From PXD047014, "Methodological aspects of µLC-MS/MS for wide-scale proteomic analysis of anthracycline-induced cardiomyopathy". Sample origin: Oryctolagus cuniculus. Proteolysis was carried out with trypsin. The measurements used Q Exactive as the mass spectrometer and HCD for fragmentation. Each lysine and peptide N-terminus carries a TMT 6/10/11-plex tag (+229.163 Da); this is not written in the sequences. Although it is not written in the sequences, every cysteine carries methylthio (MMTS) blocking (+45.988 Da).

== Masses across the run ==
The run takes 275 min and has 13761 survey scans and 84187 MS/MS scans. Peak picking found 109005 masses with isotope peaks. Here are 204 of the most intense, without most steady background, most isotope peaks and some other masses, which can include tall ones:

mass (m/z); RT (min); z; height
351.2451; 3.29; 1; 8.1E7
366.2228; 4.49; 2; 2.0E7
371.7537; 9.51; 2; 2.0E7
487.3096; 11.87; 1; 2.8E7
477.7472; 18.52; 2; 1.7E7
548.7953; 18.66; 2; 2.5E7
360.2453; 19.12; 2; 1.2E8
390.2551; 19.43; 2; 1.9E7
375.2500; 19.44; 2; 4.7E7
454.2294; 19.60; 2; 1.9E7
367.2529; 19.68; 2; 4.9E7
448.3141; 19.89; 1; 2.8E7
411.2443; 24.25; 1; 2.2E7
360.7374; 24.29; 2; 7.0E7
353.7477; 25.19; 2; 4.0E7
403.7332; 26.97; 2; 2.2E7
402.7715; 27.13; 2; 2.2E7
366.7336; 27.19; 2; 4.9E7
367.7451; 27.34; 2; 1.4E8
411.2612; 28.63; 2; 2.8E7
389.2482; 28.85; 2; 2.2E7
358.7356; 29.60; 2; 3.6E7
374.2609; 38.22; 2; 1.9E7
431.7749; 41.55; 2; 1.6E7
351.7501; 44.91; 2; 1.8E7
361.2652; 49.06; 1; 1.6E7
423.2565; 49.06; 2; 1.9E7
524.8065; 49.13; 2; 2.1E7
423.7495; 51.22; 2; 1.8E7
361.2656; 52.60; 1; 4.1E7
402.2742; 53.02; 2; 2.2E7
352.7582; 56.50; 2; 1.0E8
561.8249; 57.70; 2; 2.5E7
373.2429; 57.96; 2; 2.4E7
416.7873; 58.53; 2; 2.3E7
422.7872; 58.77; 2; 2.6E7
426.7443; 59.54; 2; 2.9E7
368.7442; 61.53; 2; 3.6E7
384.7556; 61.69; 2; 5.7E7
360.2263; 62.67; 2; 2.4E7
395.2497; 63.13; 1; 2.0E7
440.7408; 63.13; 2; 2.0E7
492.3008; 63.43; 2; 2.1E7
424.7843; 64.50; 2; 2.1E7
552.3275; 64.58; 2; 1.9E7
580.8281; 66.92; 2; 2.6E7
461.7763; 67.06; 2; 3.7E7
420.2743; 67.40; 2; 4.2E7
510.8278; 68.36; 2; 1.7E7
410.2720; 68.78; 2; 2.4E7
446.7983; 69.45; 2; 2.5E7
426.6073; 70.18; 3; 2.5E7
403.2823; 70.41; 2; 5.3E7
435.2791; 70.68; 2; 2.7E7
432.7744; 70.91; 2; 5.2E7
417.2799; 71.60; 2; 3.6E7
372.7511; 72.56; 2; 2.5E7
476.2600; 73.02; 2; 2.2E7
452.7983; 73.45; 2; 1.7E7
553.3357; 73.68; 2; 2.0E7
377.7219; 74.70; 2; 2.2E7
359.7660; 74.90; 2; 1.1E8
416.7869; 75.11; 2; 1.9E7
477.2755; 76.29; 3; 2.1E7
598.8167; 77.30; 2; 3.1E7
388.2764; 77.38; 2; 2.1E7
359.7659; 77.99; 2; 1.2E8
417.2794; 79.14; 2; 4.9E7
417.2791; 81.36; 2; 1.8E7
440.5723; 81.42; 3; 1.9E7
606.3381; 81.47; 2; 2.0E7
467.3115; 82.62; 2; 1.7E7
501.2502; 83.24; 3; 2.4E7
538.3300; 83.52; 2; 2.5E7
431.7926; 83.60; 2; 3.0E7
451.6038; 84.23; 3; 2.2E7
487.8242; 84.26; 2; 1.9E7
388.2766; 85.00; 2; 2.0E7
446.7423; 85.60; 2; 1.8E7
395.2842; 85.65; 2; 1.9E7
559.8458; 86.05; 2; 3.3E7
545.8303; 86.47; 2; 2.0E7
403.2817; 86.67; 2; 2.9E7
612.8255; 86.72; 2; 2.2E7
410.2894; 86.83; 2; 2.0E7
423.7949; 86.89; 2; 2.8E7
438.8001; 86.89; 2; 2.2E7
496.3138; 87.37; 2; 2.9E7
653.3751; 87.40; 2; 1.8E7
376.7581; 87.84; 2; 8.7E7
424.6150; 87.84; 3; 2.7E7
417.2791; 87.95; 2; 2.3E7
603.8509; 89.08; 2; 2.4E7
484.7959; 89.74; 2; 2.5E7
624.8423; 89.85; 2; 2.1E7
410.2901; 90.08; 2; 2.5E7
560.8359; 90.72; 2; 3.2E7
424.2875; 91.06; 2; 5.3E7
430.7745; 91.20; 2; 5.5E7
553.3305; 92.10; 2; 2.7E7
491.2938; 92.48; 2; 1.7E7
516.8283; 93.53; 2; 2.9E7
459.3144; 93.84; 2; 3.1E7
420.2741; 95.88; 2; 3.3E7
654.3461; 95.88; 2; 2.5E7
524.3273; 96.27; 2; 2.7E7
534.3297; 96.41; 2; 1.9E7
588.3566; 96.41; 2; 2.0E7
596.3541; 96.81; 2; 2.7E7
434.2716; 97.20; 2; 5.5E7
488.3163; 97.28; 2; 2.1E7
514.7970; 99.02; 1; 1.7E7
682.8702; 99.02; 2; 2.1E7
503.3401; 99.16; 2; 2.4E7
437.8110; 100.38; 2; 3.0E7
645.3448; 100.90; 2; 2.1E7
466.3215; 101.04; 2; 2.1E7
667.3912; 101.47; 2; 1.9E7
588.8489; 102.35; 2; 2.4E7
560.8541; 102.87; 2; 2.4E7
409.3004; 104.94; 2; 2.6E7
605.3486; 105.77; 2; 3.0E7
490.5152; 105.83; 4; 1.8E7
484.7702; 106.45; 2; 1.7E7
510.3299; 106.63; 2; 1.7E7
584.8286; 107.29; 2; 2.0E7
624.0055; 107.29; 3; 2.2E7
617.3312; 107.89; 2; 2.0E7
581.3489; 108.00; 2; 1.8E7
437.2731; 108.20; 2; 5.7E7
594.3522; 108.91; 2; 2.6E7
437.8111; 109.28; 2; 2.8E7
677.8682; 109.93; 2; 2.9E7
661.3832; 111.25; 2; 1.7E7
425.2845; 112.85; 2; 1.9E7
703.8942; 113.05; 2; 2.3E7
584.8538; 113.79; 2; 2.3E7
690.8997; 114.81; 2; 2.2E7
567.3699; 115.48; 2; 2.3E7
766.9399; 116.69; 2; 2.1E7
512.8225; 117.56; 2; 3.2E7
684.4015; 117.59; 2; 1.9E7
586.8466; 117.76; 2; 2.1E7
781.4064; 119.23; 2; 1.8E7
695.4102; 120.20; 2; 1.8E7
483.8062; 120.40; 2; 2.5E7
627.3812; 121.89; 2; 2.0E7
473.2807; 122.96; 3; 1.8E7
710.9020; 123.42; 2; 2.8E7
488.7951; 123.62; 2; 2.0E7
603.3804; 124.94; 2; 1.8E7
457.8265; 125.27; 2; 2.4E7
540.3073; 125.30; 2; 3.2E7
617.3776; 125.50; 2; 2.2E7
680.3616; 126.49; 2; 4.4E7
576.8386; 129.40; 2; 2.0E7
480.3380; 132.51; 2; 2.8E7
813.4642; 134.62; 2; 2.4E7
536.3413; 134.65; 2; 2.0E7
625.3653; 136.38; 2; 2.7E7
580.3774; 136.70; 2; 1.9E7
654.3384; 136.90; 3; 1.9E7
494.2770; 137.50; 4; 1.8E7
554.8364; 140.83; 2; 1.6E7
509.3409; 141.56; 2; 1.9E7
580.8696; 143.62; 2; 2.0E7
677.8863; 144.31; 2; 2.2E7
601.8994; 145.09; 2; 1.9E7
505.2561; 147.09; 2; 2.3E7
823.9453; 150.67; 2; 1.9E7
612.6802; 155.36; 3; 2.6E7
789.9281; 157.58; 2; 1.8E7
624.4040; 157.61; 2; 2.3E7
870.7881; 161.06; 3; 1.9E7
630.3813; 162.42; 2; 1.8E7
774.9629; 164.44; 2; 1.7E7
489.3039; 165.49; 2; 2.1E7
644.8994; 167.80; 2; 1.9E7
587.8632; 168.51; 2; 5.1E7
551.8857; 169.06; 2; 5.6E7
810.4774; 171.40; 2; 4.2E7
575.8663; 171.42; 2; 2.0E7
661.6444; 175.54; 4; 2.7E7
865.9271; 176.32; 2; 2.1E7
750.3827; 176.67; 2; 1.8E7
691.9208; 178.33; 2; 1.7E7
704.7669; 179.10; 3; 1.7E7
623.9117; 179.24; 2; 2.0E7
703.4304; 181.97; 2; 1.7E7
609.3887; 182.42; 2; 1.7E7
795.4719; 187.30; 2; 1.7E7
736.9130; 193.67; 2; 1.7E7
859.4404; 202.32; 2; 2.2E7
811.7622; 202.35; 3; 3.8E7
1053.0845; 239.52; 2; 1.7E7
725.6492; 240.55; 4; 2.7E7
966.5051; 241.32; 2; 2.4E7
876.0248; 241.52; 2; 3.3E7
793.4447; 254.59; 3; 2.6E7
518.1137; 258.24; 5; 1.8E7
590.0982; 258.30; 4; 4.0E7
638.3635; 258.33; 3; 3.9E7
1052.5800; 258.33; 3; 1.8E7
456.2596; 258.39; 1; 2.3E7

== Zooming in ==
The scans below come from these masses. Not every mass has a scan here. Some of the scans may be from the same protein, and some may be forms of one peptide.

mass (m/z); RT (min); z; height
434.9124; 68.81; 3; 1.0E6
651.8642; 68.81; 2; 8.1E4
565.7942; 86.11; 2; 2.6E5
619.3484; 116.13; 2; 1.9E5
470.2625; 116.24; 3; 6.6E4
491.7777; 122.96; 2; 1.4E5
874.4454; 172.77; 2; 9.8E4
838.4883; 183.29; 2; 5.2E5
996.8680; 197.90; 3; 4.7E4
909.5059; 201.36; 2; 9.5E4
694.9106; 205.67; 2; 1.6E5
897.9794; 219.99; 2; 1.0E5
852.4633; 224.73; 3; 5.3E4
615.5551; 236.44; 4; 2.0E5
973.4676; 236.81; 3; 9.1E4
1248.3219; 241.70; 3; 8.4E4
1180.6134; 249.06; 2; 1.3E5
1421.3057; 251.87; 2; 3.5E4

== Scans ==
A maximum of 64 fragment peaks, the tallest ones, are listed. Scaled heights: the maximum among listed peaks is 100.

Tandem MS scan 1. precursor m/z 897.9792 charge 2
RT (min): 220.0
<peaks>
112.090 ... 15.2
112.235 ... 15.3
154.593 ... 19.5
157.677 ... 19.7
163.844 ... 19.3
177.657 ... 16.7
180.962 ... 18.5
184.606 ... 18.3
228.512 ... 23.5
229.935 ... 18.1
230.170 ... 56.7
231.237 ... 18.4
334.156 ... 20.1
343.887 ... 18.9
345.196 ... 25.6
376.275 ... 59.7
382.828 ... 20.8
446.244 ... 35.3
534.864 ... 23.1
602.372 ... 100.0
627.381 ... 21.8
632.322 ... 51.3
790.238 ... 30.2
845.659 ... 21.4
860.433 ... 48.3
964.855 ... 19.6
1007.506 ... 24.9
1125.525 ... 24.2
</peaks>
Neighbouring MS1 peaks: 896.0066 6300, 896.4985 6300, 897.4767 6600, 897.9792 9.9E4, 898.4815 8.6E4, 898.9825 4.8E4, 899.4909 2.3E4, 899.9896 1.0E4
Top hit: DTWVEFWPEK
P(correct): 99%
From: Complement C3 alpha chain (C3, P12247)
Annotation: 602.372 is y3, 376.275 is y1, 230.170 is intact tag, 632.322 is b3, 860.433 is b5, 446.244 is b2, 345.196 is b1, 1007.506 is b6, 334.156 is FW internal

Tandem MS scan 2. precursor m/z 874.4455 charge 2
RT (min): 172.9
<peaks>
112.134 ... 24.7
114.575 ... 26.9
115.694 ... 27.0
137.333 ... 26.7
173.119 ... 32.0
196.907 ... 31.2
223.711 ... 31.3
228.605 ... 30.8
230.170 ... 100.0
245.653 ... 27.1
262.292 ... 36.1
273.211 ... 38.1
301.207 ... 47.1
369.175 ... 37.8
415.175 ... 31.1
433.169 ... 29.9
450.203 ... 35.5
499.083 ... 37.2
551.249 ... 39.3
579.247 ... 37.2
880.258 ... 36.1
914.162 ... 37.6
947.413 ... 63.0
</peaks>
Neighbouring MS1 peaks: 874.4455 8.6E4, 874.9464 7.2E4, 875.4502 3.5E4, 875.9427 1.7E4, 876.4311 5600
Top hit: ACEPGVDYVYK
P(correct): 90%
From: a variant or close relative of Complement C3 alpha chain (C3, P12247)
Annotation: 230.170 is intact tag, 947.413 is b7, 301.207 is b1, 551.249 is a3, 273.211 is a1, 369.175 is PGVD internal, 579.247 is b3, 450.203 is b2

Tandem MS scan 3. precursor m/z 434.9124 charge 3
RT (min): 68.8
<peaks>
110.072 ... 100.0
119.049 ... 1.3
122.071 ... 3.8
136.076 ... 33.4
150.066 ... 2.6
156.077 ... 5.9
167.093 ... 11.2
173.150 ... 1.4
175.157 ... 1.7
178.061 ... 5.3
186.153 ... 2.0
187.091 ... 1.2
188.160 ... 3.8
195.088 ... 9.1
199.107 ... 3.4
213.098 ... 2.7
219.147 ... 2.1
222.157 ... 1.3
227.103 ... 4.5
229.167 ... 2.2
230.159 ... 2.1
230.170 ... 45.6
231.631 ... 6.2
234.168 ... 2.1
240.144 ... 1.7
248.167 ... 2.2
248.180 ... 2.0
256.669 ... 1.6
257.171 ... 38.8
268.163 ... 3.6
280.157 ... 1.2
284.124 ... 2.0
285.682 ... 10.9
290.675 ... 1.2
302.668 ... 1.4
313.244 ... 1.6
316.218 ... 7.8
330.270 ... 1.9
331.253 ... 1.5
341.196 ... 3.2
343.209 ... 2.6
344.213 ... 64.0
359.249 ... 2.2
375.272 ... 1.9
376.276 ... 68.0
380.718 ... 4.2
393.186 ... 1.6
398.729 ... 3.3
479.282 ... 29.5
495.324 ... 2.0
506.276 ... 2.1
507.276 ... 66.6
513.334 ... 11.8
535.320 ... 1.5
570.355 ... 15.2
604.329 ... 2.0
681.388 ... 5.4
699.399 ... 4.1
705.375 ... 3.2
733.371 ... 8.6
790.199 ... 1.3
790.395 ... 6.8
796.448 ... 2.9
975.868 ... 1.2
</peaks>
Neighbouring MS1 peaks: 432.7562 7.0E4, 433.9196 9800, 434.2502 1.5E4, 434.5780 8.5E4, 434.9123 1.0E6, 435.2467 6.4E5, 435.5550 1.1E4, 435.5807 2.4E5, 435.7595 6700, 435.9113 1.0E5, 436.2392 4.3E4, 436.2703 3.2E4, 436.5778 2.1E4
Top hit: NYPEGHK
P(correct): 99%
From: NADH dehydrogenase [ubiquinone] flavoprotein 2, mitochondrial (NDUFV2, G1SY50)
Annotation: 110.072 is imm(H), 376.276 is y1, 507.276 is b2, 344.213 is b1, 230.170 is intact tag, 257.171 is y2^2, 136.076 is imm(Y), 479.282 is a2, 570.355 is y3, 513.334 is y2, 167.093 is GH-CO internal, 285.682 is y3^2, 195.088 is GH internal, 733.371 is b4, 316.218 is a1, 790.395 is b5, 681.388 is y4-H2O, 227.103 is PE internal, 699.399 is y4, 199.107 is PE-CO internal, 398.729 is y5^2, 705.375 is a4, 341.196 is y4-H2O^2, 796.448 is y5, 359.249 is y1-NH3, 495.324 is y2-H2O, 604.329 is b3, 284.124 is PEG internal

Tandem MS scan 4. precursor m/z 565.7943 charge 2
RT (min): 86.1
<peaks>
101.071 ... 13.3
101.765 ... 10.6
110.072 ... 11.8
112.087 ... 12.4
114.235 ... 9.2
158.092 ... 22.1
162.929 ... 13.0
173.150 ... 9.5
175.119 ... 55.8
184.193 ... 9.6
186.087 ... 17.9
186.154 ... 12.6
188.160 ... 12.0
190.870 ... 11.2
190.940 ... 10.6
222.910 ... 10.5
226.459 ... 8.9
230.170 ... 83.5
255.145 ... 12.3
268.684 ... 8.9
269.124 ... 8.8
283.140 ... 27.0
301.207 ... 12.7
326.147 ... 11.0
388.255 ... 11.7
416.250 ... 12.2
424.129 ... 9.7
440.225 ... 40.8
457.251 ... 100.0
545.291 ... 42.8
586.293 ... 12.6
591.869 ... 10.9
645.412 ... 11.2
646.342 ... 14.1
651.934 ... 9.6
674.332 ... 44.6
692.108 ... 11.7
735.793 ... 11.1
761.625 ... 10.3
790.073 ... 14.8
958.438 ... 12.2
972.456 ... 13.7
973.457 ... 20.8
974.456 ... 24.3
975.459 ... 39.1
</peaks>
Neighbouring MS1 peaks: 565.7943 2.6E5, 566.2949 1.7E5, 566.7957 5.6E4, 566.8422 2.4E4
Top hit: WEEPGQR
P(correct): 80%
From: Complement C3 alpha chain (C3, P12247), if the peptide is right
Annotation: 457.251 is y4, 230.170 is intact tag, 175.119 is y1, 674.332 is b3, 545.291 is b2, 440.225 is y4-NH3, 283.140 is PGQ internal, 158.092 is y1-NH3, 646.342 is a3, 101.071 is imm(Q), 586.293 is y5, 112.087 is imm(R-NH3), 416.250 is b1, 388.255 is a1

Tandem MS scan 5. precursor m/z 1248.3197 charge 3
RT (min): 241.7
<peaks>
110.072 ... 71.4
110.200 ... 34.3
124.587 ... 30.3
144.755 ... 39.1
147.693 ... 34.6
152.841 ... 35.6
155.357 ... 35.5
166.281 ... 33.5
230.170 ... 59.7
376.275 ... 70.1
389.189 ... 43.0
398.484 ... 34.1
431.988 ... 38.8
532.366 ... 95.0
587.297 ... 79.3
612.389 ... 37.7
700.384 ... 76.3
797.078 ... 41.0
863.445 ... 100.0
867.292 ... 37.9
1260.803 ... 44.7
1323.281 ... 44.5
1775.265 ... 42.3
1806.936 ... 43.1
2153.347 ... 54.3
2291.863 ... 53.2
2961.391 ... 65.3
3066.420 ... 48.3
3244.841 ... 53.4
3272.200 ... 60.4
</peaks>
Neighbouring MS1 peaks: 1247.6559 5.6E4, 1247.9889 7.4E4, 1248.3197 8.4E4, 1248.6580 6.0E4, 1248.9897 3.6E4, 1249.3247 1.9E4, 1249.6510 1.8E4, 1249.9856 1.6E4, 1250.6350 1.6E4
Top hit: unidentified

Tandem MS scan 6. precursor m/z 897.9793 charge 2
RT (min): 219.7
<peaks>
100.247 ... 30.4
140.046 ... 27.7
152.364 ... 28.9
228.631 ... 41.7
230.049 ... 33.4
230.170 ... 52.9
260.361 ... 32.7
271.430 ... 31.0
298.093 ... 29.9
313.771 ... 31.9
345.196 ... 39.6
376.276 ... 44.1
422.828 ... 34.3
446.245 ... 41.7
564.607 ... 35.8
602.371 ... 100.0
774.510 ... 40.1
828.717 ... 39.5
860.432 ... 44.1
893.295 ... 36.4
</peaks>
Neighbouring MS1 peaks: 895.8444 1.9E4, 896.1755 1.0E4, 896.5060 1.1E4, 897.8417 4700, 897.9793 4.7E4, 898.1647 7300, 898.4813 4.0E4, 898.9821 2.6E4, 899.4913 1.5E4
The same precursor as scan 1 and at about the same time. Shared peaks include that scan's b1, b2, b5, y1 and y3.
Top hit: DTWVEFWPEK
P(correct): 99%
From: Complement C3 alpha chain (C3, P12247)
Annotation: 602.371 is y3, 230.170 is intact tag, 860.432 is b5, 376.276 is y1, 446.245 is b2, 345.196 is b1

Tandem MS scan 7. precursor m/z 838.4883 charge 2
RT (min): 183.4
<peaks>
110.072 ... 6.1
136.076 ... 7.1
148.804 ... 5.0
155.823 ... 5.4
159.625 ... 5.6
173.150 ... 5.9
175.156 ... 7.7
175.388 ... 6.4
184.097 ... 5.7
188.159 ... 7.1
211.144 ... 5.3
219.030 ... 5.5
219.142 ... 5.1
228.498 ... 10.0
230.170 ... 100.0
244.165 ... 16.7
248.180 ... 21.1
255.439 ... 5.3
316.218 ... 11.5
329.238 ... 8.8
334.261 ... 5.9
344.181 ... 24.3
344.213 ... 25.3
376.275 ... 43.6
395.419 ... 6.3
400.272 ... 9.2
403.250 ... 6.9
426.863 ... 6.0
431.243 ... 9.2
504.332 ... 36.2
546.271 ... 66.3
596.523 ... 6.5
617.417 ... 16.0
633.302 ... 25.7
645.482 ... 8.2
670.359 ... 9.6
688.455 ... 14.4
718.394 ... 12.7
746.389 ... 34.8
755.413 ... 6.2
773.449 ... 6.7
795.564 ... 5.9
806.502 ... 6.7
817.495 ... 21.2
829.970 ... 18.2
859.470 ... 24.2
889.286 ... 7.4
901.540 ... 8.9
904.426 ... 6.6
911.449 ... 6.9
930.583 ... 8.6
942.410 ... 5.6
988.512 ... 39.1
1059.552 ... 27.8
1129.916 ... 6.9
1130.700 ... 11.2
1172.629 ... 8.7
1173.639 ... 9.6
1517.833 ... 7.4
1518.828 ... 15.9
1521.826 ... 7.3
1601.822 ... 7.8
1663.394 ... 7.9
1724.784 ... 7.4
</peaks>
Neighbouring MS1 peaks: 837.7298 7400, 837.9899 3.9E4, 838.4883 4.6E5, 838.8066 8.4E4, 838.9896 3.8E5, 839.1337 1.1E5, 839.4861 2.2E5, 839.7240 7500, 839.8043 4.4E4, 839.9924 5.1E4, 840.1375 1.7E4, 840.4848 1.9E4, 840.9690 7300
Top hit: NSDSILEAIQK
P(correct): 99%
From: NADH dehydrogenase [ubiquinone] flavoprotein 2, mitochondrial (NDUFV2, G1SY50)
Annotation: 230.170 is intact tag, 546.271 is b3, 376.275 is y1, 988.512 is b7, 504.332 is y2, 746.389 is b5, 1059.552 is b8, 633.302 is b4, 344.213 is b1, 859.470 is b6, 817.495 is y5, 829.970 is precursor-NH3^2, 617.417 is y3, 688.455 is y4, 718.394 is a5, 316.218 is a1, 1130.700 is y8, 1173.639 is b9 13C, 431.243 is b2, 1172.629 is b9, 930.583 is y6, 403.250 is a2

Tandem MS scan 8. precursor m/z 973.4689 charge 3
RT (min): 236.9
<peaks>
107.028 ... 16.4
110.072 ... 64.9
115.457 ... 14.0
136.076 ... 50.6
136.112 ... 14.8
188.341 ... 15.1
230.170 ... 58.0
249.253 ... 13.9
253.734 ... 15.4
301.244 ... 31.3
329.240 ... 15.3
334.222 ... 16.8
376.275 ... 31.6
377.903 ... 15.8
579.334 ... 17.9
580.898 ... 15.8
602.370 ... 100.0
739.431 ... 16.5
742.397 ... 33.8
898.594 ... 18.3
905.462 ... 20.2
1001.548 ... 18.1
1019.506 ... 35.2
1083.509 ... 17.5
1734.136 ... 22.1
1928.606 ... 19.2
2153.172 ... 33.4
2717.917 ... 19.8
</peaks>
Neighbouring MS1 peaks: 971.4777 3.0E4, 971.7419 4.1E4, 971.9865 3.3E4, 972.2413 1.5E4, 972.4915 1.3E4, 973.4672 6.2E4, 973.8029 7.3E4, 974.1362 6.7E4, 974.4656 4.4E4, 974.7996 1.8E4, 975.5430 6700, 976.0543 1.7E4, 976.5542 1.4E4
Top hit: VYSYYNLEETCTQFYHPEK
P(correct): 90%
From: Complement C3 alpha chain (C3, P12247)
Annotation: 602.370 is y3, 110.072 is imm(H), 230.170 is intact tag, 136.076 is imm(Y), 1019.506 is b6, 742.397 is b4, 376.275 is y1, 301.244 is a1, 905.462 is b5, 579.334 is b3, 739.431 is y4, 329.240 is b1

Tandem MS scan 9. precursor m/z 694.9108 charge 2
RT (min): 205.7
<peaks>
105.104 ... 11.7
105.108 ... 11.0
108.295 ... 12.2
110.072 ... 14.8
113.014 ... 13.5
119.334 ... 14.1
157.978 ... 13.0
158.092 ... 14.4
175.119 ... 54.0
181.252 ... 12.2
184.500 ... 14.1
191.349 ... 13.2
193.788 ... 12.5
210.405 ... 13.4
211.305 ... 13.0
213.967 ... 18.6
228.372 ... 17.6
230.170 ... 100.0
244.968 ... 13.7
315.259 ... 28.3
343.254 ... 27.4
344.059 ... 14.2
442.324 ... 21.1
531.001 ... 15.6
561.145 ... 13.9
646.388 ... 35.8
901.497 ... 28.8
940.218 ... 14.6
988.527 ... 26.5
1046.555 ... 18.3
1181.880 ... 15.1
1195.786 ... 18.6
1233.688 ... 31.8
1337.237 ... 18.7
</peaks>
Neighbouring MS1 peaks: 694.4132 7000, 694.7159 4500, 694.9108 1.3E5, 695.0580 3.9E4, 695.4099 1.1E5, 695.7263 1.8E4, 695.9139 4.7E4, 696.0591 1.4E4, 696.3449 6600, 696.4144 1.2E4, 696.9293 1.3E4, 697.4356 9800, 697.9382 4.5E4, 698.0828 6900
Top hit: IVWDSASLLR
P(correct): 99%
From: Complement C3 alpha chain (C3, P12247)
Annotation: 230.170 is intact tag, 175.119 is y1, 646.388 is y6, 901.497 is b6, 315.259 is a1, 343.254 is b1, 988.527 is b7, 442.324 is b2, 1046.555 is y9, 158.092 is y1-NH3

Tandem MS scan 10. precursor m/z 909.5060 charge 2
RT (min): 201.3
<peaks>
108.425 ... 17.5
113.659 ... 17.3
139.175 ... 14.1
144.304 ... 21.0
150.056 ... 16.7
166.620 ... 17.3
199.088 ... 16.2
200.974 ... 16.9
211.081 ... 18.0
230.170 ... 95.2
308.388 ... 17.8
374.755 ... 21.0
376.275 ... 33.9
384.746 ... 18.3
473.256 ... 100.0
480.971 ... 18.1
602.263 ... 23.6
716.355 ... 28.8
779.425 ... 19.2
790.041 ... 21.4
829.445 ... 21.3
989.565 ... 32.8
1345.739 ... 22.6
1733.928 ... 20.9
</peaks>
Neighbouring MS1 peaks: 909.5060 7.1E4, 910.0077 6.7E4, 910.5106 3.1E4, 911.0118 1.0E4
Top hit: QN[+0.9840]GWLPISAMNK
P(correct): 75%
From: NADH dehydrogenase [ubiquinone] flavoprotein 2, mitochondrial (NDUFV2, G1SY50), if the peptide is right
Annotation: 473.256 is b2, 230.170 is intact tag, 376.275 is y1, 989.565 is y7, 716.355 is b4, 1345.739 is y10, 829.445 is b5, 779.425 is y5

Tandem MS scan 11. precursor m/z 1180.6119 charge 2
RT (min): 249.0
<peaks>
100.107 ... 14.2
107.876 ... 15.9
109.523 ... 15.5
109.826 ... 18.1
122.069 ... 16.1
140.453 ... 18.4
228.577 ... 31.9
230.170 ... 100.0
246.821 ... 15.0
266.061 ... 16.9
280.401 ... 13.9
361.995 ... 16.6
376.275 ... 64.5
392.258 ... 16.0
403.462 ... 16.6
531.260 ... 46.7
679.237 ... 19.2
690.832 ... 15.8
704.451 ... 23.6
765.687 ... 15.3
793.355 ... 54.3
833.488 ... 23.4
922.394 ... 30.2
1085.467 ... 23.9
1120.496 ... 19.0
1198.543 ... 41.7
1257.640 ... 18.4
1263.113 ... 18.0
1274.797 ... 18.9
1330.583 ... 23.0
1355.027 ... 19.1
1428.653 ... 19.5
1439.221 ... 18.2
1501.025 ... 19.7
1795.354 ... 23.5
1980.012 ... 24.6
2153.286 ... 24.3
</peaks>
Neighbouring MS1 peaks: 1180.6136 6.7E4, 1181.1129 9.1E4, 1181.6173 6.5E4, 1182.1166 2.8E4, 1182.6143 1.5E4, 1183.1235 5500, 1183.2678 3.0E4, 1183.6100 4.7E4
Top hit: ADDFDEYLMVVENTIK
P(correct): 99%
From: Complement C3 alpha chain (C3, P12247)
Annotation: 230.170 is intact tag, 376.275 is y1, 793.355 is b5, 531.260 is b3, 1198.543 is b8, 922.394 is b6, 1085.467 is b7, 704.451 is y4, 833.488 is y5, 1428.653 is b10

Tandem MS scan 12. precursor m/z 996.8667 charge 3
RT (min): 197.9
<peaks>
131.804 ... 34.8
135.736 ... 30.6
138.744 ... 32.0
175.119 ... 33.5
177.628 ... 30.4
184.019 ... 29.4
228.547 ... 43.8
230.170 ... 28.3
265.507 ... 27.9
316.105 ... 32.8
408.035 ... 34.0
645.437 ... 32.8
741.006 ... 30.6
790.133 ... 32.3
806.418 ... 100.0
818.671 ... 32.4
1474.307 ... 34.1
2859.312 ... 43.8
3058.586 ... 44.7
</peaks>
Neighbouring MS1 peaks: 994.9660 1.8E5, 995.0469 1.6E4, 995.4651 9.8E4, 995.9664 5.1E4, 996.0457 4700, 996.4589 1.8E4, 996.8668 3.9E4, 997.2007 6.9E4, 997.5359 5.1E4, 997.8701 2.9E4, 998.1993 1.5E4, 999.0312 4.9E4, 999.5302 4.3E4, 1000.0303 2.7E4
Top hit: no reliable match

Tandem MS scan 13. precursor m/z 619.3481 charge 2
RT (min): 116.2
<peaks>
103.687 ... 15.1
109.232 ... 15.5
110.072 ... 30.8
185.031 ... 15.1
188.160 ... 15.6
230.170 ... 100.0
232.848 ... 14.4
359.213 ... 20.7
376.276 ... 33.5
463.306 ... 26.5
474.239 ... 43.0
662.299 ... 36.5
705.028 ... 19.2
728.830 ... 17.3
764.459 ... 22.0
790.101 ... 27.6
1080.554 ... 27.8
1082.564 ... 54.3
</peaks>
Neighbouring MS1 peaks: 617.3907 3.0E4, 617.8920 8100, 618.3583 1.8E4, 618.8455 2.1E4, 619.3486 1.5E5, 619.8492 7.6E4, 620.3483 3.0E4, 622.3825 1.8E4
Top hit: EDGMLSK
P(correct): 98%
From: Complement C3 alpha chain (C3, P12247)
Annotation: 230.170 is intact tag, 474.239 is b2, 662.299 is b4, 376.276 is y1, 463.306 is y2, 764.459 is y5, 359.213 is b1

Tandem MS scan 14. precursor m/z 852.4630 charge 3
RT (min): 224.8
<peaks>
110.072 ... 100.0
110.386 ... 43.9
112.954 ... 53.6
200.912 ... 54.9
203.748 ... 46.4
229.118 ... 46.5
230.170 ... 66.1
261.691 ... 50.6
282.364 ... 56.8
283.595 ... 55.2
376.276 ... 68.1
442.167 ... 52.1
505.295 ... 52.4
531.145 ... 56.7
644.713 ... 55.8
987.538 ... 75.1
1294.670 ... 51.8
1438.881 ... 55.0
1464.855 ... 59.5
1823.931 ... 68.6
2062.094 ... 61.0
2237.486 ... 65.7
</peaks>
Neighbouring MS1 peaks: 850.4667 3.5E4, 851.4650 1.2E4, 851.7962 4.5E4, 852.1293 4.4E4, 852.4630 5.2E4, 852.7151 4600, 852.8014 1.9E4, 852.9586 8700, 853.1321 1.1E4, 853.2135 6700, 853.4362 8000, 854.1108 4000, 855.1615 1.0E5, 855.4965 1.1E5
Top hit: unknown

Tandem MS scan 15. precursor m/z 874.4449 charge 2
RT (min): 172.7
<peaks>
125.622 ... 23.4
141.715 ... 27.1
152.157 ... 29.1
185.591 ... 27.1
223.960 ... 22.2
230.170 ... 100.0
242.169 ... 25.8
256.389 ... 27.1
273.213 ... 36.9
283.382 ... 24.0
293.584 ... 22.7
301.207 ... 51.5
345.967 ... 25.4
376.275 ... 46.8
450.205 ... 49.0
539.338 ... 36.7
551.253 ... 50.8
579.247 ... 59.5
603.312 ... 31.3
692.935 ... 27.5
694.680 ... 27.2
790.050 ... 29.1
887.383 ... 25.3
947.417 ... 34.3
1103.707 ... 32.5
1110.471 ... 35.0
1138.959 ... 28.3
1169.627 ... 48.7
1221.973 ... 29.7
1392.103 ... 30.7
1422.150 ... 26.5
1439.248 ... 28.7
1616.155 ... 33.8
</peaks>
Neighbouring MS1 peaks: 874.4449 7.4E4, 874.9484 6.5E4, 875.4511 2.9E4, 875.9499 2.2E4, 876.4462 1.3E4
The same precursor as scan 2 and at about the same time. Recurring here: that scan's b1, b2, b3 and b7.
Top hit: ACEPGVDYVYK
P(correct): 99%
From: a variant or close relative of Complement C3 alpha chain (C3, P12247)
Annotation: 230.170 is intact tag, 579.247 is b3, 301.207 is b1, 551.253 is a3, 450.205 is b2, 1169.627 is y8, 376.275 is y1, 273.213 is a1, 539.338 is y2, 1110.471 is b8, 947.417 is b7

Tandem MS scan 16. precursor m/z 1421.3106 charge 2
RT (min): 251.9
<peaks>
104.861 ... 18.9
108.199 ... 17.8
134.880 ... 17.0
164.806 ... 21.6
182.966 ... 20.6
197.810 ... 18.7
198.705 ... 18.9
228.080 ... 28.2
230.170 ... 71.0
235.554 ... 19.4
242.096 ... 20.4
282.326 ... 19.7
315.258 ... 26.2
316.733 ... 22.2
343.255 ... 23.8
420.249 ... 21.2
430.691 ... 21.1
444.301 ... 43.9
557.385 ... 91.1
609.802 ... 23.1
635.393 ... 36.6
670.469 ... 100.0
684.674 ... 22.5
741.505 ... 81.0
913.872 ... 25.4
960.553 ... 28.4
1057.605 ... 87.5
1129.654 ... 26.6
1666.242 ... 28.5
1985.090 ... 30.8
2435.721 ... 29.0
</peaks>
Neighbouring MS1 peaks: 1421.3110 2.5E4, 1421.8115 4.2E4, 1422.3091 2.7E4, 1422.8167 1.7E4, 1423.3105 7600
Top hit: LTLLAPLNSVFEEGAPPIDASTK
P(correct): 90%
From: Transforming growth factor-beta-induced protein ig-h3 (TGFBI, G1TKC9)
Annotation: 670.469 is b4, 557.385 is b3, 1057.605 is y8, 741.505 is b5, 230.170 is intact tag, 444.301 is b2, 635.393 is y4, 960.553 is y7, 315.258 is a1, 343.255 is b1

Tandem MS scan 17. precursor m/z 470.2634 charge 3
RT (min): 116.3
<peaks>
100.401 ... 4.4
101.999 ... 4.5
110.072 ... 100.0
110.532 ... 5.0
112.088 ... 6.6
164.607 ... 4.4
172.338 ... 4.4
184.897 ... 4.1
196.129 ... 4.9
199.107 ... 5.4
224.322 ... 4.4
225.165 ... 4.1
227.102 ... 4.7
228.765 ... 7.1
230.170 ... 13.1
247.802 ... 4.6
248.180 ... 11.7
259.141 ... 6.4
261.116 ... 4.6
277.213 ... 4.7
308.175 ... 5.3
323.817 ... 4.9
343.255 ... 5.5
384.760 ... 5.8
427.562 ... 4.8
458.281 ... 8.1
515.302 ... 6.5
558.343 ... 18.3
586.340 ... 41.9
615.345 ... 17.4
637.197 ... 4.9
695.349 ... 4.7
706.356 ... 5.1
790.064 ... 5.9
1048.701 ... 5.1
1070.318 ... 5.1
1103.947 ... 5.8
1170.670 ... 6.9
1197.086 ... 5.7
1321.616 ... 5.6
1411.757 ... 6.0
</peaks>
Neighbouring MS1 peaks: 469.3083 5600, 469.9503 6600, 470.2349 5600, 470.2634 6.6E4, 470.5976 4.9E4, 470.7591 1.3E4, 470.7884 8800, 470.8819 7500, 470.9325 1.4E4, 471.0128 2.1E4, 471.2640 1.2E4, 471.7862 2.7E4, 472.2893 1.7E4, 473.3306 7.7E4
Top hit: LDGAHAPELTR
P(correct): 95%
From: Glutaredoxin 3 (GLRX3, A0A5F9D9R3)
Annotation: 110.072 is imm(H), 586.340 is b4, 558.343 is a4, 615.345 is y5, 230.170 is intact tag, 458.281 is b2, 112.088 is imm(R-NH3), 515.302 is b3, 259.141 is y2-NH3, 343.255 is b1, 199.107 is PE-CO internal, 308.175 is y5^2, 227.102 is PE internal

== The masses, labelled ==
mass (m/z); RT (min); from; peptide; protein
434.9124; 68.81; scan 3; NYPEGHK; NDUFV2
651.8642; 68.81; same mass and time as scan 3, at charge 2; NYPEGHK; NDUFV2
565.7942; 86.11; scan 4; WEEPGQR (uncertain); C3, if the peptide is right
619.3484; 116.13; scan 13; EDGMLSK; C3
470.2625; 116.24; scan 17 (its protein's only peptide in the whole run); LDGAHAPELTR; GLRX3 (rests on one peptide)
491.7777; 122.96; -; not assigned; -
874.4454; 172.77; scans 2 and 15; ACEPGVDYVYK; a variant or close relative of C3
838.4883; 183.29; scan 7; NSDSILEAIQK; NDUFV2
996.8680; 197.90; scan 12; not assigned; -
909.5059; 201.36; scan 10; QN[+0.9840]GWLPISAMNK (uncertain); NDUFV2, if the peptide is right
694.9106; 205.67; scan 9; IVWDSASLLR; C3
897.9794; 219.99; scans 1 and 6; DTWVEFWPEK; C3
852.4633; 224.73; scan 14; not assigned; -
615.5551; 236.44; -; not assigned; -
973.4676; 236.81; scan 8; VYSYYNLEETCTQFYHPEK; C3
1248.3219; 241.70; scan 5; not assigned; -
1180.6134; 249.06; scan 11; ADDFDEYLMVVENTIK; C3
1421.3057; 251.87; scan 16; LTLLAPLNSVFEEGAPPIDASTK; TGFBI

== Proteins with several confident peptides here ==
- Scans 1, 2, 6, 8, 9, 11, 13 and 15: 6 peptides of Complement C3 alpha chain (C3, P12247) or of its close relatives. Scan 4 may belong here too.
- Scans 3 and 7: 2 peptides of NADH dehydrogenase [ubiquinone] flavoprotein 2, mitochondrial (NDUFV2, G1SY50). These scans cover residues 69-75 and 144-154 of its 249 residues. Scan 10 may belong here too.